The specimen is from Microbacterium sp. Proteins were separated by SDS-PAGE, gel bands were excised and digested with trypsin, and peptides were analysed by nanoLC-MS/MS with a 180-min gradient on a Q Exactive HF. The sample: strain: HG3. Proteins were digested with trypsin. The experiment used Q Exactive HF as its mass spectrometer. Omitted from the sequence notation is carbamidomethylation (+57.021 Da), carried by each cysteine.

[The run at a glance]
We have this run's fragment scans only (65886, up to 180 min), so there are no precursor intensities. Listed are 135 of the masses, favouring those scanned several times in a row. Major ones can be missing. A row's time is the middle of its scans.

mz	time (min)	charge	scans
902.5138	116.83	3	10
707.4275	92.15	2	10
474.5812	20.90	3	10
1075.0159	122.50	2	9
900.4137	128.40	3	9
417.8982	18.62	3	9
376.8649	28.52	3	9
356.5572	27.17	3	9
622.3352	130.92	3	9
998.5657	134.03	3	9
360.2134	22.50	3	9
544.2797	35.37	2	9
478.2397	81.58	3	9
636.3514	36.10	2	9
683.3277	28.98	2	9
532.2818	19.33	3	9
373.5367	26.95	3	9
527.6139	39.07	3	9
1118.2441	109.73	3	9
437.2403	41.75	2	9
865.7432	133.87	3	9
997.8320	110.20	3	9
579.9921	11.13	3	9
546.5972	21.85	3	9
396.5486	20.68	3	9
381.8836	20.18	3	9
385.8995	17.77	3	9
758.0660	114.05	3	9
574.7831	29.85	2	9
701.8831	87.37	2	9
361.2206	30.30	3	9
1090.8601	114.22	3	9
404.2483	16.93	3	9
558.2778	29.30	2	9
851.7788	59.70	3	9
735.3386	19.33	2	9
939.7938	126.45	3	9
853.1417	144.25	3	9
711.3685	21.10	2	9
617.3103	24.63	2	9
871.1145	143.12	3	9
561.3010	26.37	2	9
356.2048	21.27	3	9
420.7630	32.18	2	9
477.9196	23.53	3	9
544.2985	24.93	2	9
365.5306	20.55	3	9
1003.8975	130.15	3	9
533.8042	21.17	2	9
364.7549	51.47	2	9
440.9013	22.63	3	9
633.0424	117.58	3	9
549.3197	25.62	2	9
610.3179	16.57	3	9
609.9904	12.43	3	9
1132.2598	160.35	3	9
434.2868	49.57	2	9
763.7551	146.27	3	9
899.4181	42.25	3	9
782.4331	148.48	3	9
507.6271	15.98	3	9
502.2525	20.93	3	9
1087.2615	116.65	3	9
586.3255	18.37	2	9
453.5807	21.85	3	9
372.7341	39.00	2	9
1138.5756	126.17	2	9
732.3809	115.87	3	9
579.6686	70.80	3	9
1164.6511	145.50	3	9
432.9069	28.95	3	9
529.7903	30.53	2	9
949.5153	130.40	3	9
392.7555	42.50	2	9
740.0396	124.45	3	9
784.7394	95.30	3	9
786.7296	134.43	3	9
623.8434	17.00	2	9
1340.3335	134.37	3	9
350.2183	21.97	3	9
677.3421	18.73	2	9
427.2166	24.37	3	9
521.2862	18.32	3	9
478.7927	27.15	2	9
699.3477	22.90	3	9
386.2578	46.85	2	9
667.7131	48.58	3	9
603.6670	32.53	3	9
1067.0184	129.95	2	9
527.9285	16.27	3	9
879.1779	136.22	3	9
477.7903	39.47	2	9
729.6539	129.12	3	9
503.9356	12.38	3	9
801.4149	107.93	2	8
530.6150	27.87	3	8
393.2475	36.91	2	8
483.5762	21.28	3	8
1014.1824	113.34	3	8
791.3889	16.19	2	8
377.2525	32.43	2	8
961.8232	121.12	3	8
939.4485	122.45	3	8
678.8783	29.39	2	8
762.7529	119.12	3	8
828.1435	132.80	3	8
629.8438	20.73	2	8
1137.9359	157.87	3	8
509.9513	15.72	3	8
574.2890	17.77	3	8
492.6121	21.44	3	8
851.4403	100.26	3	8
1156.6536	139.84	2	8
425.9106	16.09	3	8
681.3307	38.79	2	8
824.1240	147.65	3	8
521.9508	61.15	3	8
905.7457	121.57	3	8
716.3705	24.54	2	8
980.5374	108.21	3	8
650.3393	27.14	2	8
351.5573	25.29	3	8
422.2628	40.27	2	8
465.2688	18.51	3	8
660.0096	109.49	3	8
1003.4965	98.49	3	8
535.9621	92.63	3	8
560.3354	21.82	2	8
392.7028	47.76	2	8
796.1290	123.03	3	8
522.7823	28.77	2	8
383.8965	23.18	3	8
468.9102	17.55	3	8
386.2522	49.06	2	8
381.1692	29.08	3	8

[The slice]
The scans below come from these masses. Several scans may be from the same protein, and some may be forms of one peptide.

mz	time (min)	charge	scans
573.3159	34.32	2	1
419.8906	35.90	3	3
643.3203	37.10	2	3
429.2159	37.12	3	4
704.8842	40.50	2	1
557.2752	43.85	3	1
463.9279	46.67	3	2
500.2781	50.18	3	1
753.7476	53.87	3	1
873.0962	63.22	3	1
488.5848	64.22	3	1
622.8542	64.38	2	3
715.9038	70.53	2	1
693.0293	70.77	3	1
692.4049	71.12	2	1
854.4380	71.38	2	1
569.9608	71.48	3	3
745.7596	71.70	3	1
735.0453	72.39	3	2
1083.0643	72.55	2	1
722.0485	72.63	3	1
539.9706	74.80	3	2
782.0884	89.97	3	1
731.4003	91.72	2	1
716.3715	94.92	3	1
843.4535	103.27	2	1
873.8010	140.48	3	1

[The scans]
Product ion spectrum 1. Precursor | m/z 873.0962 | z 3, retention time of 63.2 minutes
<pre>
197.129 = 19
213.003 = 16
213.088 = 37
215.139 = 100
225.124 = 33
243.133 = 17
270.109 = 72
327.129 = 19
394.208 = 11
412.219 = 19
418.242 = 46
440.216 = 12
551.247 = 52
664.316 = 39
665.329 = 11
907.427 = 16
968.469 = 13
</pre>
First choice: ELGPDGLIAVCLSGRGDKDMDTAAR
How sure: 60%
Alternative assignments: n/a
Explained peaks: internal-PD (213.088); a2 (215.139); b2-H2O (225.124); b2 (243.133); internal-GPD (270.109); internal-GPDG (327.129); y4 (418.242); b6-H2O (551.247); y8 (907.427); y18++ (968.469)

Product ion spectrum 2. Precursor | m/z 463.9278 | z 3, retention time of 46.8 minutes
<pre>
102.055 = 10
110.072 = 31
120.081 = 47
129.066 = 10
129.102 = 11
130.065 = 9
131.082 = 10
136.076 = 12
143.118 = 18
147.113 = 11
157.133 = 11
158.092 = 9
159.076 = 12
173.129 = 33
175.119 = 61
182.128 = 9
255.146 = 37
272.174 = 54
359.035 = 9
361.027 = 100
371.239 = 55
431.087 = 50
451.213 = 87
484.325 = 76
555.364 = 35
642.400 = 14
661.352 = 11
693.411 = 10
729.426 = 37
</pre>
First choice: M(+15.99)RFPLSSAIVPR
How sure: 99%
Alternative assignments: n/a
Explained peaks: imm F (120.081); internal-SA-CO (131.082); y1-NH3 (158.092); internal-SA (159.076); y1 (175.119); y2-NH3 (255.146); y2 (272.174); y3 (371.239); b3 (451.213); y4 (484.325); y5 (555.364); y6 (642.400); b5 (661.352); y7 (729.426)

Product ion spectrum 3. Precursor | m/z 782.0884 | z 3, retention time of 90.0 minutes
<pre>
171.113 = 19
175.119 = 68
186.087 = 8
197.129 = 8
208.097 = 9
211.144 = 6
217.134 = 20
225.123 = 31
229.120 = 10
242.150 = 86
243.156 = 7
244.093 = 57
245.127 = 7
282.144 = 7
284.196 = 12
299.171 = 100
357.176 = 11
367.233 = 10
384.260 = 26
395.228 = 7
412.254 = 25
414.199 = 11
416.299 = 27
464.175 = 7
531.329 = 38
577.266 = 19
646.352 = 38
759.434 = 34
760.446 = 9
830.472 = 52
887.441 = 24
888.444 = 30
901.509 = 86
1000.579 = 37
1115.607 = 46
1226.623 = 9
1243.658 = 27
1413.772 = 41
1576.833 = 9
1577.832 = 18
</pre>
First choice: LQGLIDQYGLQDVAALDDLKR
How sure: 99%
Alternative assignments: n/a
Explained peaks: internal-GL (171.113); y1 (175.119); internal-QG (186.087); b2-NH3 (225.123); internal-ID (229.120); b2 (242.150); internal-DQ (244.093); b3-NH3 (282.144); internal-GLI (284.196); b3 (299.171); internal-IDQ (357.176); a4 (384.260); b4-NH3 (395.228); b4 (412.254); internal-GLQD (414.199); y3 (416.299); internal-DQYG (464.175); y4 (531.329); y5 (646.352); y6 (759.434); y7 (830.472); y8 (901.509); y9 (1000.579); y10 (1115.607); y11 (1243.658); y13 (1413.772); y14 (1576.833)

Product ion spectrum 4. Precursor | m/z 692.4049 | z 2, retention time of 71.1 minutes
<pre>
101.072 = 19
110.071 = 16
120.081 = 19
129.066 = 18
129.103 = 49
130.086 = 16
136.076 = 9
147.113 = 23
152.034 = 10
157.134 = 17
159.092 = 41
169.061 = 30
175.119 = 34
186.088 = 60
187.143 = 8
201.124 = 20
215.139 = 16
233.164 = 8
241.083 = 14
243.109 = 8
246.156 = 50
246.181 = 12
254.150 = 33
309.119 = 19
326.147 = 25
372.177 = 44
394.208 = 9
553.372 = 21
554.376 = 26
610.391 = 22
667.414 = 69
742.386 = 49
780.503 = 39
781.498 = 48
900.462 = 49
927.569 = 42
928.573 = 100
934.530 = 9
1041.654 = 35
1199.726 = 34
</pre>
First choice: GQGTIFLGGPPLVK
How sure: 99%
Alternative assignments: n/a
Source protein: Acetyl-CoA carboxylase subunit beta (MLI01_08570, A0A4Y4B5J5, Microbacterium maritypicum)
Explained peaks: imm Q (101.072); imm F (120.081); y1-H2O (129.103); y1-NH3 (130.086); y1 (147.113); b2-NH3 (169.061); b2 (186.088); b3 (243.109); y2 (246.181); b4-H2O (326.147); y5 (553.372); y6 (610.391); y7 (667.414); y8 (780.503); y9 (927.569)

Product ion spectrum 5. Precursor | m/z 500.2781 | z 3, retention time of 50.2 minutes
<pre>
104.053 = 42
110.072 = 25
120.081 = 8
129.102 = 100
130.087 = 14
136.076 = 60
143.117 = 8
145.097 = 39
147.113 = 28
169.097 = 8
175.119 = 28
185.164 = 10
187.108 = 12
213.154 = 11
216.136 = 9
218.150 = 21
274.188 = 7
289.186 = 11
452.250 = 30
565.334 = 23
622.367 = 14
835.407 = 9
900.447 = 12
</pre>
First choice: VDSKYELVIYAAK
How sure: 99%
Alternative assignments: n/a
Source protein: DNA-directed RNA polymerase subunit omega (rpoZ, A0A4Y4BA48, Microbacterium maritypicum)
Explained peaks: y1-H2O (129.102); y1-NH3 (130.087); imm Y (136.076); y3++ (145.097); y1 (147.113); a2 (187.108); internal-SK (216.136); y2 (218.150); y3 (289.186); y4 (452.250); y5 (565.334)

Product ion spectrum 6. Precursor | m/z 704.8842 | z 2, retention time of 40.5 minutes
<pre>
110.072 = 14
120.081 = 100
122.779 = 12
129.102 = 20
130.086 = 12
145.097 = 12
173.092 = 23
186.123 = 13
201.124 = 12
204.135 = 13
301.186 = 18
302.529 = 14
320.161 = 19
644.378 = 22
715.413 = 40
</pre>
First choice: TAFFNIAGTGKPGK
How sure: 90%
Alternative assignments: n/a
Source protein: Phosphate ABC transporter ATP-binding protein PstB (pstB, A0ACD4B3Y7, Microbacterium maritypicum)
Explained peaks: imm F (120.081); y1-H2O (129.102); y1-NH3 (130.086); a2 (145.097); b2 (173.092); y2-H2O (186.123); y2 (204.135); y3 (301.186); b3 (320.161); y7 (644.378); y8 (715.413)

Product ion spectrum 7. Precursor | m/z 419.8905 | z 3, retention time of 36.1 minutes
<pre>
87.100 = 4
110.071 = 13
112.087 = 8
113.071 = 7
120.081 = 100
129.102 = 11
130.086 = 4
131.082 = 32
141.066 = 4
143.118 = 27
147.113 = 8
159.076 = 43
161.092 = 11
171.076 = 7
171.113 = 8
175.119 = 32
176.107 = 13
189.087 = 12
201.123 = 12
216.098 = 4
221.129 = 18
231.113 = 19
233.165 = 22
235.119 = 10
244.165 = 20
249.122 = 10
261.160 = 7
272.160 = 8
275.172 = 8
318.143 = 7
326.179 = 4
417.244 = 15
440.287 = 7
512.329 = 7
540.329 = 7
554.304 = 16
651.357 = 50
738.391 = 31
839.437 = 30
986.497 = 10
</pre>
First choice: TGLFTSPHLER
How sure: 99%
Alternative assignments: n/a
Source protein: tetrahydrofolate synthase (F6W70_09865, A0AAD3X5H5, Microbacterium maritypicum)
Explained peaks: imm H (110.071); imm R-NH3 (112.087); imm F (120.081); a2 (131.082); b2-H2O (141.066); internal-GL-CO (143.118); b2 (159.076); internal-TS-CO (161.092); internal-TS-H2O (171.076); internal-GL (171.113); y1 (175.119); internal-TS (189.087); internal-FT-CO (221.129); internal-FT-H2O (231.113); internal-LF-CO (233.165); internal-PH (235.119); a3 (244.165); internal-FT (249.122); internal-LF (261.160); b3 (272.160); y5++ (326.179); y3 (417.244); y4 (554.304); y5 (651.357); y6 (738.391); y7 (839.437); y8 (986.497)

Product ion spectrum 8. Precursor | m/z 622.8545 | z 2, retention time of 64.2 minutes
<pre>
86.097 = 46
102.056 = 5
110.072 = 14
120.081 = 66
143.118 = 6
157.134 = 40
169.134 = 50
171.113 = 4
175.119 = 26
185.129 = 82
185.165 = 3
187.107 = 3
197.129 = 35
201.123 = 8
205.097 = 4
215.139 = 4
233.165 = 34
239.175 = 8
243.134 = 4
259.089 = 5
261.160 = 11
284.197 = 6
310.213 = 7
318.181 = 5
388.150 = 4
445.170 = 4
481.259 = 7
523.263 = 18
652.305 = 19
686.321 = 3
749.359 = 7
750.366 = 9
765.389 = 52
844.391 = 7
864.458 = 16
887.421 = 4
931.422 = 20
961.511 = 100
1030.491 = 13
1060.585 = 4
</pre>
First choice: ALVPVLEGYQR
How sure: 99%
Alternative assignments: n/a
Source protein: RNase adapter RapZ (rapZ, A0AAD4A0E1, Microbacterium maritypicum)
Explained peaks: imm L/I (86.097); imm E (102.056); a2 (157.134); internal-VP-CO (169.134); y1 (175.119); b2 (185.129); internal-VP (197.129); internal-LE-CO (215.139); internal-LE (243.134); b3 (284.197); internal-LVP (310.213); y8++ (481.259); y4 (523.263); y5 (652.305); y6 (765.389); y7 (864.458); y8 (961.511); y9 (1060.585)
Looks chimeric with: FLEEFGIVSGTSTHADR, charge 3, m/z 622.64; its peaks: b2 (261.160); y6 (686.321); y8 (844.391); y9 (931.422); y10 (1030.491)

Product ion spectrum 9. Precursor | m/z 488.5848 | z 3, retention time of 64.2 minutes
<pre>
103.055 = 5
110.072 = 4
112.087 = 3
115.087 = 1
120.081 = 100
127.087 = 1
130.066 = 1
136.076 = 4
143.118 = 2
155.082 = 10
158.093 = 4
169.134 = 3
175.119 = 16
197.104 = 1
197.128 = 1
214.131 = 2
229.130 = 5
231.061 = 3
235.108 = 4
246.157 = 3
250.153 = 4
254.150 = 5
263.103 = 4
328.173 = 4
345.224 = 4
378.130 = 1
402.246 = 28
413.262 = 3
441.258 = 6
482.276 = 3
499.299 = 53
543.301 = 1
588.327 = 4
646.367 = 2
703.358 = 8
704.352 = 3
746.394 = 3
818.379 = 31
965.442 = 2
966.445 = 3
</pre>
First choice: GRNLFDDFPGVAR
How sure: 99%
Alternative assignments: n/a
Source protein: RNase adapter RapZ (rapZ, A0AAD4A0E1, Microbacterium maritypicum)
Explained peaks: imm R-NH3 (112.087); imm F (120.081); internal-PG-CO (127.087); internal-PG (155.082); y1-NH3 (158.093); y1 (175.119); b2-NH3 (197.104); b2 (214.131); y2-NH3 (229.130); internal-DD (231.061); internal-FD-CO (235.108); y2 (246.157); y5++ (250.153); internal-PGV (254.150); internal-FD (263.103); b3 (328.173); y3 (345.224); internal-FDD (378.130); y4 (402.246); a4 (413.262); b4 (441.258); y5-NH3 (482.276); y5 (499.299); b5 (588.327); y6 (646.367); b6 (703.358); b7 (818.379); b8 (965.442)

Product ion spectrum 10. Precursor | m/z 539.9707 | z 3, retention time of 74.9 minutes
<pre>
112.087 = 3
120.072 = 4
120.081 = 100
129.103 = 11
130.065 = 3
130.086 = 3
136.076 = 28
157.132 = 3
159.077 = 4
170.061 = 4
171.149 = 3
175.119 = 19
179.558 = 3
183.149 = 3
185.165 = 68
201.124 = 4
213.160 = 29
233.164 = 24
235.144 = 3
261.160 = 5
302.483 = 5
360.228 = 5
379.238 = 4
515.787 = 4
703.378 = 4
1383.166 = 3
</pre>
First choice: VLFLDASDDVLVRR
How sure: 60%
Alternative assignments: VLFLDSADDVLVRR (20%)
More than one peptide fits the precursor and some of the fragments.
Source protein: RNase adapter RapZ (rapZ, A0AAD4A0E1, Microbacterium maritypicum), if the peptide is right
Explained peaks for the leading candidate: imm R-NH3 (112.087); imm F (120.081); internal-AS (159.077); y1 (175.119); a2 (185.165); b2 (213.160); internal-LF-CO (233.164); internal-LF (261.160); b3 (360.228); y6++ (379.238); y9++ (515.787); y12++ (703.378)

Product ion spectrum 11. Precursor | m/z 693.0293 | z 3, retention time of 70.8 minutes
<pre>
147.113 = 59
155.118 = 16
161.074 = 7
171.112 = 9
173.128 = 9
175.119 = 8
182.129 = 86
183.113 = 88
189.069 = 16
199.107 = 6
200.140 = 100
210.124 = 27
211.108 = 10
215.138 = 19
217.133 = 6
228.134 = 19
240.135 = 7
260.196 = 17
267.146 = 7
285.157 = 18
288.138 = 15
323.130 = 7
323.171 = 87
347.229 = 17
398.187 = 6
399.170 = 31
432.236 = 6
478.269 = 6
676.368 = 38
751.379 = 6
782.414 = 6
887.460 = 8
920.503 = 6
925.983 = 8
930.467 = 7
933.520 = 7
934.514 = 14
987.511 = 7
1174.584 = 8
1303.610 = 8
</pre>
First choice: QVGMVFQRPNPFPTMSIK
How sure: 90%
Alternative assignments: n/a
Source protein: Phosphate ABC transporter ATP-binding protein PstB (pstB, A0ACD4B3Y7, Microbacterium maritypicum)
Explained peaks: y1 (147.113); internal-GM-CO (161.074); internal-PT-CO (171.112); internal-GM (189.069); internal-PT (199.107); a2 (200.140); b2-H2O (210.124); b2-NH3 (211.108); b2 (228.134); y2 (260.196); b3-H2O (267.146); b3 (285.157); internal-VGM (288.138); y3 (347.229); b4-H2O (398.187); b4-NH3 (399.170); internal-FQR (432.236); y4 (478.269); y6 (676.368)

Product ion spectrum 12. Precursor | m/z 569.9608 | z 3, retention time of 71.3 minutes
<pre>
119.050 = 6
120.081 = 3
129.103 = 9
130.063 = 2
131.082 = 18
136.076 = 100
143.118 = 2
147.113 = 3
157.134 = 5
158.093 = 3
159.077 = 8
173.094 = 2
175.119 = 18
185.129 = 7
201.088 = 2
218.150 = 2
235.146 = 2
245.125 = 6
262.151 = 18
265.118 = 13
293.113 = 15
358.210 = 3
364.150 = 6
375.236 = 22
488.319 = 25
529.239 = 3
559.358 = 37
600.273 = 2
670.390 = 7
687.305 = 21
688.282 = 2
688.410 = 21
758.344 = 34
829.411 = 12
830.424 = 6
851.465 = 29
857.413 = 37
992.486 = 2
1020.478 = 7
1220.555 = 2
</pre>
First choice: SAADRADAVYEALLSR
How sure: 99%
Alternative assignments: n/a
Source protein: tetrahydrofolate synthase (F6W70_09865, A0AAD3X5H5, Microbacterium maritypicum)
Explained peaks: a2 (131.082); imm Y (136.076); internal-AL-CO (157.134); y1-NH3 (158.093); b2 (159.077); internal-EA-CO (173.094); y1 (175.119); internal-AL (185.129); internal-EA (201.088); y2-NH3 (245.125); y2 (262.151); internal-YE-CO (265.118); internal-YE (293.113); y3-NH3 (358.210); internal-YEA (364.150); y3 (375.236); y4 (488.319); y5 (559.358); y6-H2O (670.390); b7 (687.305); b8 (758.344); y7 (851.465); b9 (857.413); a10 (992.486); b10 (1020.478); b12 (1220.555)

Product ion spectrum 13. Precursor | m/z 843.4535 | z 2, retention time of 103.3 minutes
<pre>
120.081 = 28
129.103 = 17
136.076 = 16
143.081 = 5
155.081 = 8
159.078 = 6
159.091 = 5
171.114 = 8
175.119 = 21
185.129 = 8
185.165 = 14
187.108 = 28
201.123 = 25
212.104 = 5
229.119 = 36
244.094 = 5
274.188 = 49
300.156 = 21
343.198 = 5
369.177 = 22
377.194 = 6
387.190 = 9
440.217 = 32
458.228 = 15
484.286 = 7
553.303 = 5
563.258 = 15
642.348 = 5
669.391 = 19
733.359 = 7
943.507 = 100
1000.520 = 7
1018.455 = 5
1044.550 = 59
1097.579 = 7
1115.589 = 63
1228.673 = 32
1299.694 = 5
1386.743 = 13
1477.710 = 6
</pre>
First choice: DLASALATPIAVGEAMR
How sure: 90%
Alternative assignments: n/a
Explained peaks: internal-AS (159.078); internal-AV (171.114); y1 (175.119); internal-LA (185.129); a2 (201.123); b2 (229.119); b3 (300.156); internal-LASA (343.198); b4-H2O (369.177); y3 (377.194); b4 (387.190); b5-H2O (440.217); b5 (458.228); b6-H2O (553.303); y5 (563.258); b7 (642.348); y7 (733.359); y9 (943.507); y10 (1044.550); y11-H2O (1097.579); y11 (1115.589); y12 (1228.673); y13 (1299.694); y14 (1386.743)

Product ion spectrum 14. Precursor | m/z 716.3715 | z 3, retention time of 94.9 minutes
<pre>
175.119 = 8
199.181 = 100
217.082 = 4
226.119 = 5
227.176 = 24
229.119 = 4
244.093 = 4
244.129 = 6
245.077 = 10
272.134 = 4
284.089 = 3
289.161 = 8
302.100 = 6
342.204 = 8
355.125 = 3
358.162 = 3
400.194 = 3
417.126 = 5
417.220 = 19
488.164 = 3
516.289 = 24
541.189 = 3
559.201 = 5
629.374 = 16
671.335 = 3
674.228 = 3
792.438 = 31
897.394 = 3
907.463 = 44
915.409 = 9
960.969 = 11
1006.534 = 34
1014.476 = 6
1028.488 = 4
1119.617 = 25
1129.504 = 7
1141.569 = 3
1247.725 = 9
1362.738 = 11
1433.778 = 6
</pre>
First choice: IIDEGDAADKLVDYLVQNR
How sure: 99%
Alternative assignments: n/a
Explained peaks: y1 (175.119); a2 (199.181); internal-DE-CO (217.082); b2 (227.176); internal-ID (229.119); internal-GDA (244.093); internal-DK (244.129); internal-DE (245.077); y2-NH3 (272.134); internal-DEG-H2O (284.089); y2 (289.161); internal-DEG (302.100); b3 (342.204); internal-IDE (358.162); y3-NH3 (400.194); internal-DEGD (417.126); y3 (417.220); y4 (516.289); y5 (629.374); y6 (792.438); y7 (907.463); y17++ (960.969); y8 (1006.534); b10 (1028.488); y9 (1119.617); b11 (1141.569); y11 (1362.738); y12 (1433.778)

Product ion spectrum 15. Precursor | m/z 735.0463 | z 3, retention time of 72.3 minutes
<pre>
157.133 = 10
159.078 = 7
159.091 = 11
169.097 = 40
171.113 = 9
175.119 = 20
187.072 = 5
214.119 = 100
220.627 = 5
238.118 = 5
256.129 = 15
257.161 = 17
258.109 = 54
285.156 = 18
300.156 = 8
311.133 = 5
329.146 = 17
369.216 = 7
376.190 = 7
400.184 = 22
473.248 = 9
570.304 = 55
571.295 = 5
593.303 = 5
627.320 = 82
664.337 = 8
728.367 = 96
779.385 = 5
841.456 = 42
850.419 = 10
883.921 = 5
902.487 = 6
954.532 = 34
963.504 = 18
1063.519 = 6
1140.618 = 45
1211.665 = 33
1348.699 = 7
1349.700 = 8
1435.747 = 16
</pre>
First choice: AAAADPSALSHAWLITGPPGSGR
How sure: 99%
Alternative assignments: n/a
Explained peaks: internal-SA (159.078); imm W (159.091); y1 (175.119); internal-AD (187.072); b3 (214.119); internal-PSA-H2O (238.118); internal-PSA (256.129); a4 (257.161); internal-AAD (258.109); b4 (285.156); internal-AAAD (329.146); internal-PSAL (369.216); y4 (376.190); b5 (400.184); y5 (473.248); y6 (570.304); internal-PSALSH (593.303); y7 (627.320); y8 (728.367); y9 (841.456); y18++ (902.487); y10 (954.532); b12 (1063.519); y11 (1140.618); y12 (1211.665); y13 (1348.699); y13 M+1 (1349.700); y14 (1435.747)

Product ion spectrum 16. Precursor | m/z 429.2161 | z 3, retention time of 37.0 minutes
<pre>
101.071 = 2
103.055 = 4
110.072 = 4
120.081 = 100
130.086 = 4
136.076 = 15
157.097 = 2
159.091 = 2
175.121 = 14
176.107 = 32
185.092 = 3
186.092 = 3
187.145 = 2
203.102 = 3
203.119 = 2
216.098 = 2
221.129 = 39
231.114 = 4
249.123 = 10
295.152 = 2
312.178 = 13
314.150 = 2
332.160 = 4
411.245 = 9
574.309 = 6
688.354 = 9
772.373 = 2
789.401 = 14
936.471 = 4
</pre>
First choice: FTTFTNYVHR
How sure: 99%
Alternative assignments: n/a
Explained peaks: imm H (110.072); imm F (120.081); imm Y (136.076); y1 (175.121); internal-TT-H2O (185.092); internal-TT (203.102); internal-TN (216.098); a2 (221.129); b2-H2O (231.114); b2 (249.123); y2-NH3 (295.152); y2 (312.178); b3-H2O (332.160); y3 (411.245); y4 (574.309); y5 (688.354); y6-NH3 (772.373); y6 (789.401); y7 (936.471)

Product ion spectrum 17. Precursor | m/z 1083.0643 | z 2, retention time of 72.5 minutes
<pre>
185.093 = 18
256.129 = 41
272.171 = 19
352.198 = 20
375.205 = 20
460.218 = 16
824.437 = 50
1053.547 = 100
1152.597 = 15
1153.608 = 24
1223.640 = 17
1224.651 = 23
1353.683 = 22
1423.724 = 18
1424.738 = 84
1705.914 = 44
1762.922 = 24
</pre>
First choice: SPAFGPALAEAVGTAPQAANAPR as its M+1 isotope
How sure: 90%
Alternative assignments: n/a
Explained peaks: b2 (185.093); b3 (256.129); y2 (272.171); b5 (460.218); y8 (824.437); y11 (1053.547); y13 (1223.640); y13 M+1 (1224.651); y15 (1423.724); y15 M+1 (1424.738)

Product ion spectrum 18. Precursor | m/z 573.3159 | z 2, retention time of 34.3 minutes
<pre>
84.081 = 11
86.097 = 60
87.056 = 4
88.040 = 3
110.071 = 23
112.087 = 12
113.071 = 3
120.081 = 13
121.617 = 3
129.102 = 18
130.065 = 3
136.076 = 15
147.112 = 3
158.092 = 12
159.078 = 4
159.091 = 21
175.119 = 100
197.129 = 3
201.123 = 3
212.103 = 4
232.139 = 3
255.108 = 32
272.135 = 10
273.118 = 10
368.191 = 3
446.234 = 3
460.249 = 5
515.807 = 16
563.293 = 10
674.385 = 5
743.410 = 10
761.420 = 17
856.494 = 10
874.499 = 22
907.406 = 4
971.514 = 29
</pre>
First choice: DRLSTLGLDR
How sure: 99%
Alternative assignments: n/a
Explained peaks: imm L/I (86.097); a1 (88.040); imm R-NH3 (112.087); y1-NH3 (158.092); y1 (175.119); internal-LS (201.123); b2-NH3 (255.108); b2 (272.135); y2-NH3 (273.118); b3-NH3 (368.191); y4 (460.249); y9++ (515.807); y6 (674.385); b7 (743.410); y7 (761.420); b8 (856.494); y8 (874.499); b9 (971.514)

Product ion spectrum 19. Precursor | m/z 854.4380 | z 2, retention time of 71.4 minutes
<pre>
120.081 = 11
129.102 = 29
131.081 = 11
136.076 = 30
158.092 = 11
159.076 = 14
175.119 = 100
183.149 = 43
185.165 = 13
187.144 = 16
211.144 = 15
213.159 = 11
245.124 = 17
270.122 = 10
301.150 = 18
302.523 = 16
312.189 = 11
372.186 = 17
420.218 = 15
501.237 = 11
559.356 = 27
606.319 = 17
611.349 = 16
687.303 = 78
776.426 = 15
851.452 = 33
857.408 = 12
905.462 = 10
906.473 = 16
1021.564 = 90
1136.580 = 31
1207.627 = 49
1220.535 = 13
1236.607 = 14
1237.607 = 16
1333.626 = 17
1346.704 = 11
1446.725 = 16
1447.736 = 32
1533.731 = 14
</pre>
Same neutral mass as scan 12, in a different charge state and at about the same time. Shared peaks include that scan's b2, b7, b9, b12, y1, y5 and y7.
First choice: SAADRADAVYEALLSR
How sure: 99%
Alternative assignments: n/a
Source protein: tetrahydrofolate synthase (F6W70_09865, A0AAD3X5H5, Microbacterium maritypicum)
Explained peaks: a2 (131.081); imm Y (136.076); y1-NH3 (158.092); b2 (159.076); y1 (175.119); y2-NH3 (245.124); b5 (501.237); y5 (559.356); b7 (687.303); y7 (851.452); b9 (857.408); y9 (1021.564); y10 (1136.580); y11 (1207.627); b12 (1220.535); b13 (1333.626); y12-NH3 (1346.704); b14 (1446.725); b15 (1533.731)

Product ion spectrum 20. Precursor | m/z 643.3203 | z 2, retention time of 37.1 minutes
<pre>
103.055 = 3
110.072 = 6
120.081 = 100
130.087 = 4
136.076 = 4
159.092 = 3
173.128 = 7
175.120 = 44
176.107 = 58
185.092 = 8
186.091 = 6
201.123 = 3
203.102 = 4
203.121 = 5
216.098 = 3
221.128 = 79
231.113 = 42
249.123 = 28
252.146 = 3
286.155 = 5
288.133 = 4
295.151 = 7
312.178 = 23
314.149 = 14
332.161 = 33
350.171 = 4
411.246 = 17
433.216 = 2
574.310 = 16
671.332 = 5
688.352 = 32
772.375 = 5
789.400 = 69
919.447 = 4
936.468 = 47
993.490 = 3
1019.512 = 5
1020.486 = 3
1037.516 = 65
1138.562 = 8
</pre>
Same neutral mass as scan 16, at another charge and at about the same time. Recurring here: that scan's b2, y1, y2, y3, y4, y5, y6 and y7.
First choice: FTTFTNYVHR
How sure: 99%
Alternative assignments: n/a
Explained peaks: imm H (110.072); imm F (120.081); imm Y (136.076); y1 (175.120); internal-TT-H2O (185.092); internal-TT (203.102); internal-TN (216.098); a2 (221.128); b2-H2O (231.113); b2 (249.123); y2-NH3 (295.151); y2 (312.178); b3-H2O (332.161); b3 (350.171); y3 (411.246); y4 (574.310); y5-NH3 (671.332); y5 (688.352); y6-NH3 (772.375); y6 (789.400); y7-NH3 (919.447); y7 (936.468); y8-H2O (1019.512); y8-NH3 (1020.486); y8 (1037.516); y9 (1138.562)

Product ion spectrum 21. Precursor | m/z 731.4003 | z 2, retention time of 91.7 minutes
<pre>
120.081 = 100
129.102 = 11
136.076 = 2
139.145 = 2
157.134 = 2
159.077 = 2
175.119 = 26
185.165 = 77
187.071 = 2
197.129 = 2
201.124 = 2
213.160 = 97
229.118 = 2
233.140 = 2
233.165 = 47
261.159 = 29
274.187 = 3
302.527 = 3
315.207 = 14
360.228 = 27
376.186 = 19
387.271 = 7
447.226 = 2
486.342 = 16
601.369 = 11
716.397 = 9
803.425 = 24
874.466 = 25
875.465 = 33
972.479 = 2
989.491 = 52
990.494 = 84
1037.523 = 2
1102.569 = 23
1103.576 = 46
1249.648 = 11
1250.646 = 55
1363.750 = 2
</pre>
First choice: VLFLDASDDVLVR
How sure: 98%
Alternative assignments: n/a
Source protein: RNase adapter RapZ (rapZ, A0AAD4A0E1, Microbacterium maritypicum)
Explained peaks: imm F (120.081); internal-AS (159.077); y1 (175.119); a2 (185.165); internal-DA (187.071); internal-LD-CO (201.124); b2 (213.160); internal-LD (229.118); internal-LF-CO (233.165); internal-LF (261.159); y2 (274.187); b3 (360.228); internal-FLD (376.186); y3 (387.271); internal-FLDA (447.226); y4 (486.342); y5 (601.369); y6 (716.397); y7 (803.425); y8 (874.466); y9-NH3 (972.479); y9 (989.491); y10 (1102.569); y11 (1249.648)

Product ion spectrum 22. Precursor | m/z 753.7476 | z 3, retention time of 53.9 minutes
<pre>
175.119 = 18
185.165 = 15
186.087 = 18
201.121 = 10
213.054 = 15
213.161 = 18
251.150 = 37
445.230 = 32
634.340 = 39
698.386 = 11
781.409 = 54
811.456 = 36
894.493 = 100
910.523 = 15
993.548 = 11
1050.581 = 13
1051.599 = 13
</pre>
First choice: LHGHPVGIVANNGVLFSESALK
How sure: 90%
Alternative assignments: n/a
Source protein: Acetyl-CoA carboxylase subunit beta (MLI01_08570, A0A4Y4B5J5, Microbacterium maritypicum)
Explained peaks: internal-IV-CO (185.165); internal-AN (186.087); y4-NH3++ (201.121); internal-IV (213.161); b2 (251.150); b4 (445.230); y6 (634.340); y7 (781.409); b8 (811.456); y8 (894.493); b9 (910.523); y10 (1050.581)

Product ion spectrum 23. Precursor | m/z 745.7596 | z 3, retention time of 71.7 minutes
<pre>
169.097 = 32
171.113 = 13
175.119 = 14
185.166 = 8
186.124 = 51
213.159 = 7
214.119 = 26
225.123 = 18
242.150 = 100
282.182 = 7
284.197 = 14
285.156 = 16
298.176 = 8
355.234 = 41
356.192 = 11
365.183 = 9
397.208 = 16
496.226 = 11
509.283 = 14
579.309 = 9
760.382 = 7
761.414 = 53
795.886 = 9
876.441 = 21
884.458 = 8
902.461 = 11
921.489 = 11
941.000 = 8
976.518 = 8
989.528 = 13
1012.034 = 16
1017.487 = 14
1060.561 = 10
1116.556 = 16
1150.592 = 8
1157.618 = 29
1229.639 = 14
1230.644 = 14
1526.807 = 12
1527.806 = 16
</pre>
First choice: LQLLGIAPTVIVDAAHNPHGAK
How sure: 90%
Alternative assignments: n/a
Source protein: tetrahydrofolate synthase (F6W70_09865, A0AAD3X5H5, Microbacterium maritypicum)
Explained peaks: b2-NH3 (225.123); b2 (242.150); internal-IAP (282.182); internal-LLG (284.197); internal-PTV (298.176); b3 (355.234); y5 (509.283); y7 (760.382); y9 (902.461); y10 (1017.487); y11 (1116.556); y12 (1229.639); y12 M+1 (1230.644); y15 (1526.807); y15 M+1 (1527.806)
Looks chimeric with: GLYPAIDPLTSTSR, charge 2, m/z 745.90; its peaks: b2 (171.113); y1 (175.119); y7 (761.414); y8 (876.441); y9 (989.528); y10 (1060.561); y11 (1157.618)

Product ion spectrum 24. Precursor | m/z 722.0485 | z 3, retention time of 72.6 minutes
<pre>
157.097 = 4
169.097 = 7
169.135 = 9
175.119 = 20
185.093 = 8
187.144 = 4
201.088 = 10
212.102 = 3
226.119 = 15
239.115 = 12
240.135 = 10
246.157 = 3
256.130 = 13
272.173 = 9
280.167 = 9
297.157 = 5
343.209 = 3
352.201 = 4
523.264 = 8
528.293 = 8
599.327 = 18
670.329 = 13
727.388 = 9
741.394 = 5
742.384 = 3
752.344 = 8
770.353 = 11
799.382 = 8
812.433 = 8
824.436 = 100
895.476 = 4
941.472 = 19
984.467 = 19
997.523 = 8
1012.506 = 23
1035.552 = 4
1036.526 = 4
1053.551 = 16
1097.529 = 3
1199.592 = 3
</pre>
First choice: SPAFGPALAEAVGTAPQAANAPR
How sure: 90%
Alternative assignments: n/a
Explained peaks: a2 (157.097); internal-PA (169.097); y1 (175.119); b2 (185.093); internal-AE (201.088); internal-PQ (226.119); b3 (256.130); y2 (272.173); internal-APQ (297.157); y3 (343.209); y5 (528.293); y6 (599.327); y7 (727.388); b8 (741.394); b9 (812.433); y8 (824.436); y9 (895.476); b10 (941.472); b11 (1012.506); y11-NH3 (1036.526); y11 (1053.551)
Looks chimeric with: THLMDATPVTLGQEFGGYAR, charge 3, m/z 722.02; its peaks: b2 (239.115); y2 (246.157); b3 (352.201); y5 (523.264); y6 (670.329); b7 (770.353)

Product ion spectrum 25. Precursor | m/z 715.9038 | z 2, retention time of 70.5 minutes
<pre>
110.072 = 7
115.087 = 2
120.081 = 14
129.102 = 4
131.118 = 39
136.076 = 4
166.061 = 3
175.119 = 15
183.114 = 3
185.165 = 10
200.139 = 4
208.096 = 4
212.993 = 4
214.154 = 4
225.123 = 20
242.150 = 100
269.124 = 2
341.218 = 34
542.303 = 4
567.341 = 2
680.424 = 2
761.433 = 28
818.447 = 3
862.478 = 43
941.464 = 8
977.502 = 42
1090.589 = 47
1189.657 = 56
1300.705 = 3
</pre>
First choice: IQVIDTPYNLVR
How sure: 99%
Alternative assignments: n/a
Explained peaks: imm Y (136.076); y1 (175.119); a2 (214.154); b2-NH3 (225.123); b2 (242.150); b3 (341.218); y6 (761.433); y7 (862.478); y8 (977.502); y9 (1090.589); y10 (1189.657)

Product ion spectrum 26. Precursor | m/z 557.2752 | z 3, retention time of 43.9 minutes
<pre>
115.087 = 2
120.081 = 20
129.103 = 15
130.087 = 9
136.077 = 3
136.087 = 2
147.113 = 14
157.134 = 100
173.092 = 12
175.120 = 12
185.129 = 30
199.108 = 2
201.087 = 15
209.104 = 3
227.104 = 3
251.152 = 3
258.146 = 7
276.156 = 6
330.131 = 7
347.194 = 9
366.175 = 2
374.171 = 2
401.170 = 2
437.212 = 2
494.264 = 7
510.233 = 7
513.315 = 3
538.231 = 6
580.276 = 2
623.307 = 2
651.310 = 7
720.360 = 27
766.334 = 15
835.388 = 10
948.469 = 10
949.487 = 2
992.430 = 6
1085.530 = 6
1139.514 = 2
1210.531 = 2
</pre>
First choice: ALAEEAHLDPEFAEK
How sure: 99%
Alternative assignments: n/a
Source protein: Chorismate mutase (NMQ05_00540, A0ACD4B5Y0, Microbacterium maritypicum)
Explained peaks: imm F (120.081); y1-H2O (129.103); y1-NH3 (130.087); y1 (147.113); a2 (157.134); internal-AE-CO (173.092); b2 (185.129); internal-PE-CO (199.108); internal-AE (201.087); internal-AH (209.104); internal-PE (227.104); internal-HL (251.152); y2-H2O (258.146); y2 (276.156); internal-AEE (330.131); y3 (347.194); internal-PEF (374.171); internal-AEEA (401.170); y4 (494.264); y5 (623.307); y6 (720.360); y7 (835.388); y8 (948.469); y9 (1085.530)

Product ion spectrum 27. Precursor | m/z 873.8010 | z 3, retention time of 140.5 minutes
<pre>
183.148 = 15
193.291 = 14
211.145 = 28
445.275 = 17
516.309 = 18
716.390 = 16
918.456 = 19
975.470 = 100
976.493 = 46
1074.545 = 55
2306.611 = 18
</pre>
First choice: GIPLLFLQNITGFMVGSDAEAGGIAK
How sure: 60%
Alternative assignments: n/a
Source protein: Acetyl-CoA carboxylase subunit beta (MLI01_08570, A0A4Y4B5J5, Microbacterium maritypicum), if the peptide is right
Explained peaks: internal-IP-CO (183.148); internal-IP (211.145); y5 (445.275); y6 (516.309); y8 (716.390); y10 (918.456); y11 (975.470); y12 (1074.545)

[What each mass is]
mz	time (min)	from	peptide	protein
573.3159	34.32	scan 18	DRLSTLGLDR	-
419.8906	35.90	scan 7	TGLFTSPHLER	tetrahydrofolate synthase (A0AAD3X5H5)
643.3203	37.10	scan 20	FTTFTNYVHR	-
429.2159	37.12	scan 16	FTTFTNYVHR	-
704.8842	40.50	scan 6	TAFFNIAGTGKPGK	pstB
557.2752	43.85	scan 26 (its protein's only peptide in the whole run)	ALAEEAHLDPEFAEK	Chorismate mutase (A0ACD4B5Y0) (rests on one peptide)
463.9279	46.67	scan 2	M(+15.99)RFPLSSAIVPR	-
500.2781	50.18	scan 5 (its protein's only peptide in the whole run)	VDSKYELVIYAAK	rpoZ (rests on one peptide)
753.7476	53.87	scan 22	LHGHPVGIVANNGVLFSESALK	Acetyl-CoA carboxylase subunit beta (A0A4Y4B5J5)
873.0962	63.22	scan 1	ELGPDGLIAVCLSGRGDKDMDTAAR (uncertain)	-
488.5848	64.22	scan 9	GRNLFDDFPGVAR	rapZ
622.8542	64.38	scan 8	ALVPVLEGYQR	rapZ
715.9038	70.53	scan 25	IQVIDTPYNLVR	-
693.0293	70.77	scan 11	QVGMVFQRPNPFPTMSIK	pstB
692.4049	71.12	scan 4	GQGTIFLGGPPLVK	Acetyl-CoA carboxylase subunit beta (A0A4Y4B5J5)
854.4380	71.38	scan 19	SAADRADAVYEALLSR	tetrahydrofolate synthase (A0AAD3X5H5)
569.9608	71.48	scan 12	SAADRADAVYEALLSR	tetrahydrofolate synthase (A0AAD3X5H5)
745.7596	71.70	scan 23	LQLLGIAPTVIVDAAHNPHGAK	tetrahydrofolate synthase (A0AAD3X5H5)
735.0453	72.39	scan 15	AAAADPSALSHAWLITGPPGSGR	-
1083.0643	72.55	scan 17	SPAFGPALAEAVGTAPQAANAPR as its M+1 isotope	-
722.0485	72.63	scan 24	SPAFGPALAEAVGTAPQAANAPR	-
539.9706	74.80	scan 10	VLFLDASDDVLVRR (uncertain)	rapZ, if the peptide is right
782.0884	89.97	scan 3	LQGLIDQYGLQDVAALDDLKR	-
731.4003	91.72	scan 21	VLFLDASDDVLVR	rapZ
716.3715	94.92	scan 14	IIDEGDAADKLVDYLVQNR	-
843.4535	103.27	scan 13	DLASALATPIAVGEAMR	-
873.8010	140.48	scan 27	GIPLLFLQNITGFMVGSDAEAGGIAK (uncertain)	Acetyl-CoA carboxylase subunit beta (A0A4Y4B5J5), if the peptide is right

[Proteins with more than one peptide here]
- Scans 4 and 22: 2 peptides of Acetyl-CoA carboxylase subunit beta (MLI01_08570, A0A4Y4B5J5, Microbacterium maritypicum). These scans cover residues 190-203 and 316-337 of its 517 residues. Scan 27 may belong here too.
- Scans 6 and 11: 2 peptides of Phosphate ABC transporter ATP-binding protein PstB (pstB, A0ACD4B3Y7, Microbacterium maritypicum). These scans cover residues 86-103 and 218-231 of its 259 residues.
- Scans 7, 12, 19 and 23: 3 peptides of tetrahydrofolate synthase (F6W70_09865, A0AAD3X5H5, Microbacterium maritypicum). These scans cover residues 2-17, 73-83 and 309-330 of its 450 residues.
- Scans 8, 9 and 21: 3 peptides of RNase adapter RapZ (rapZ, A0AAD4A0E1, Microbacterium maritypicum). These scans cover residues 68-80, 90-102 and 232-242 of its 290 residues. Scan 10 may belong here too.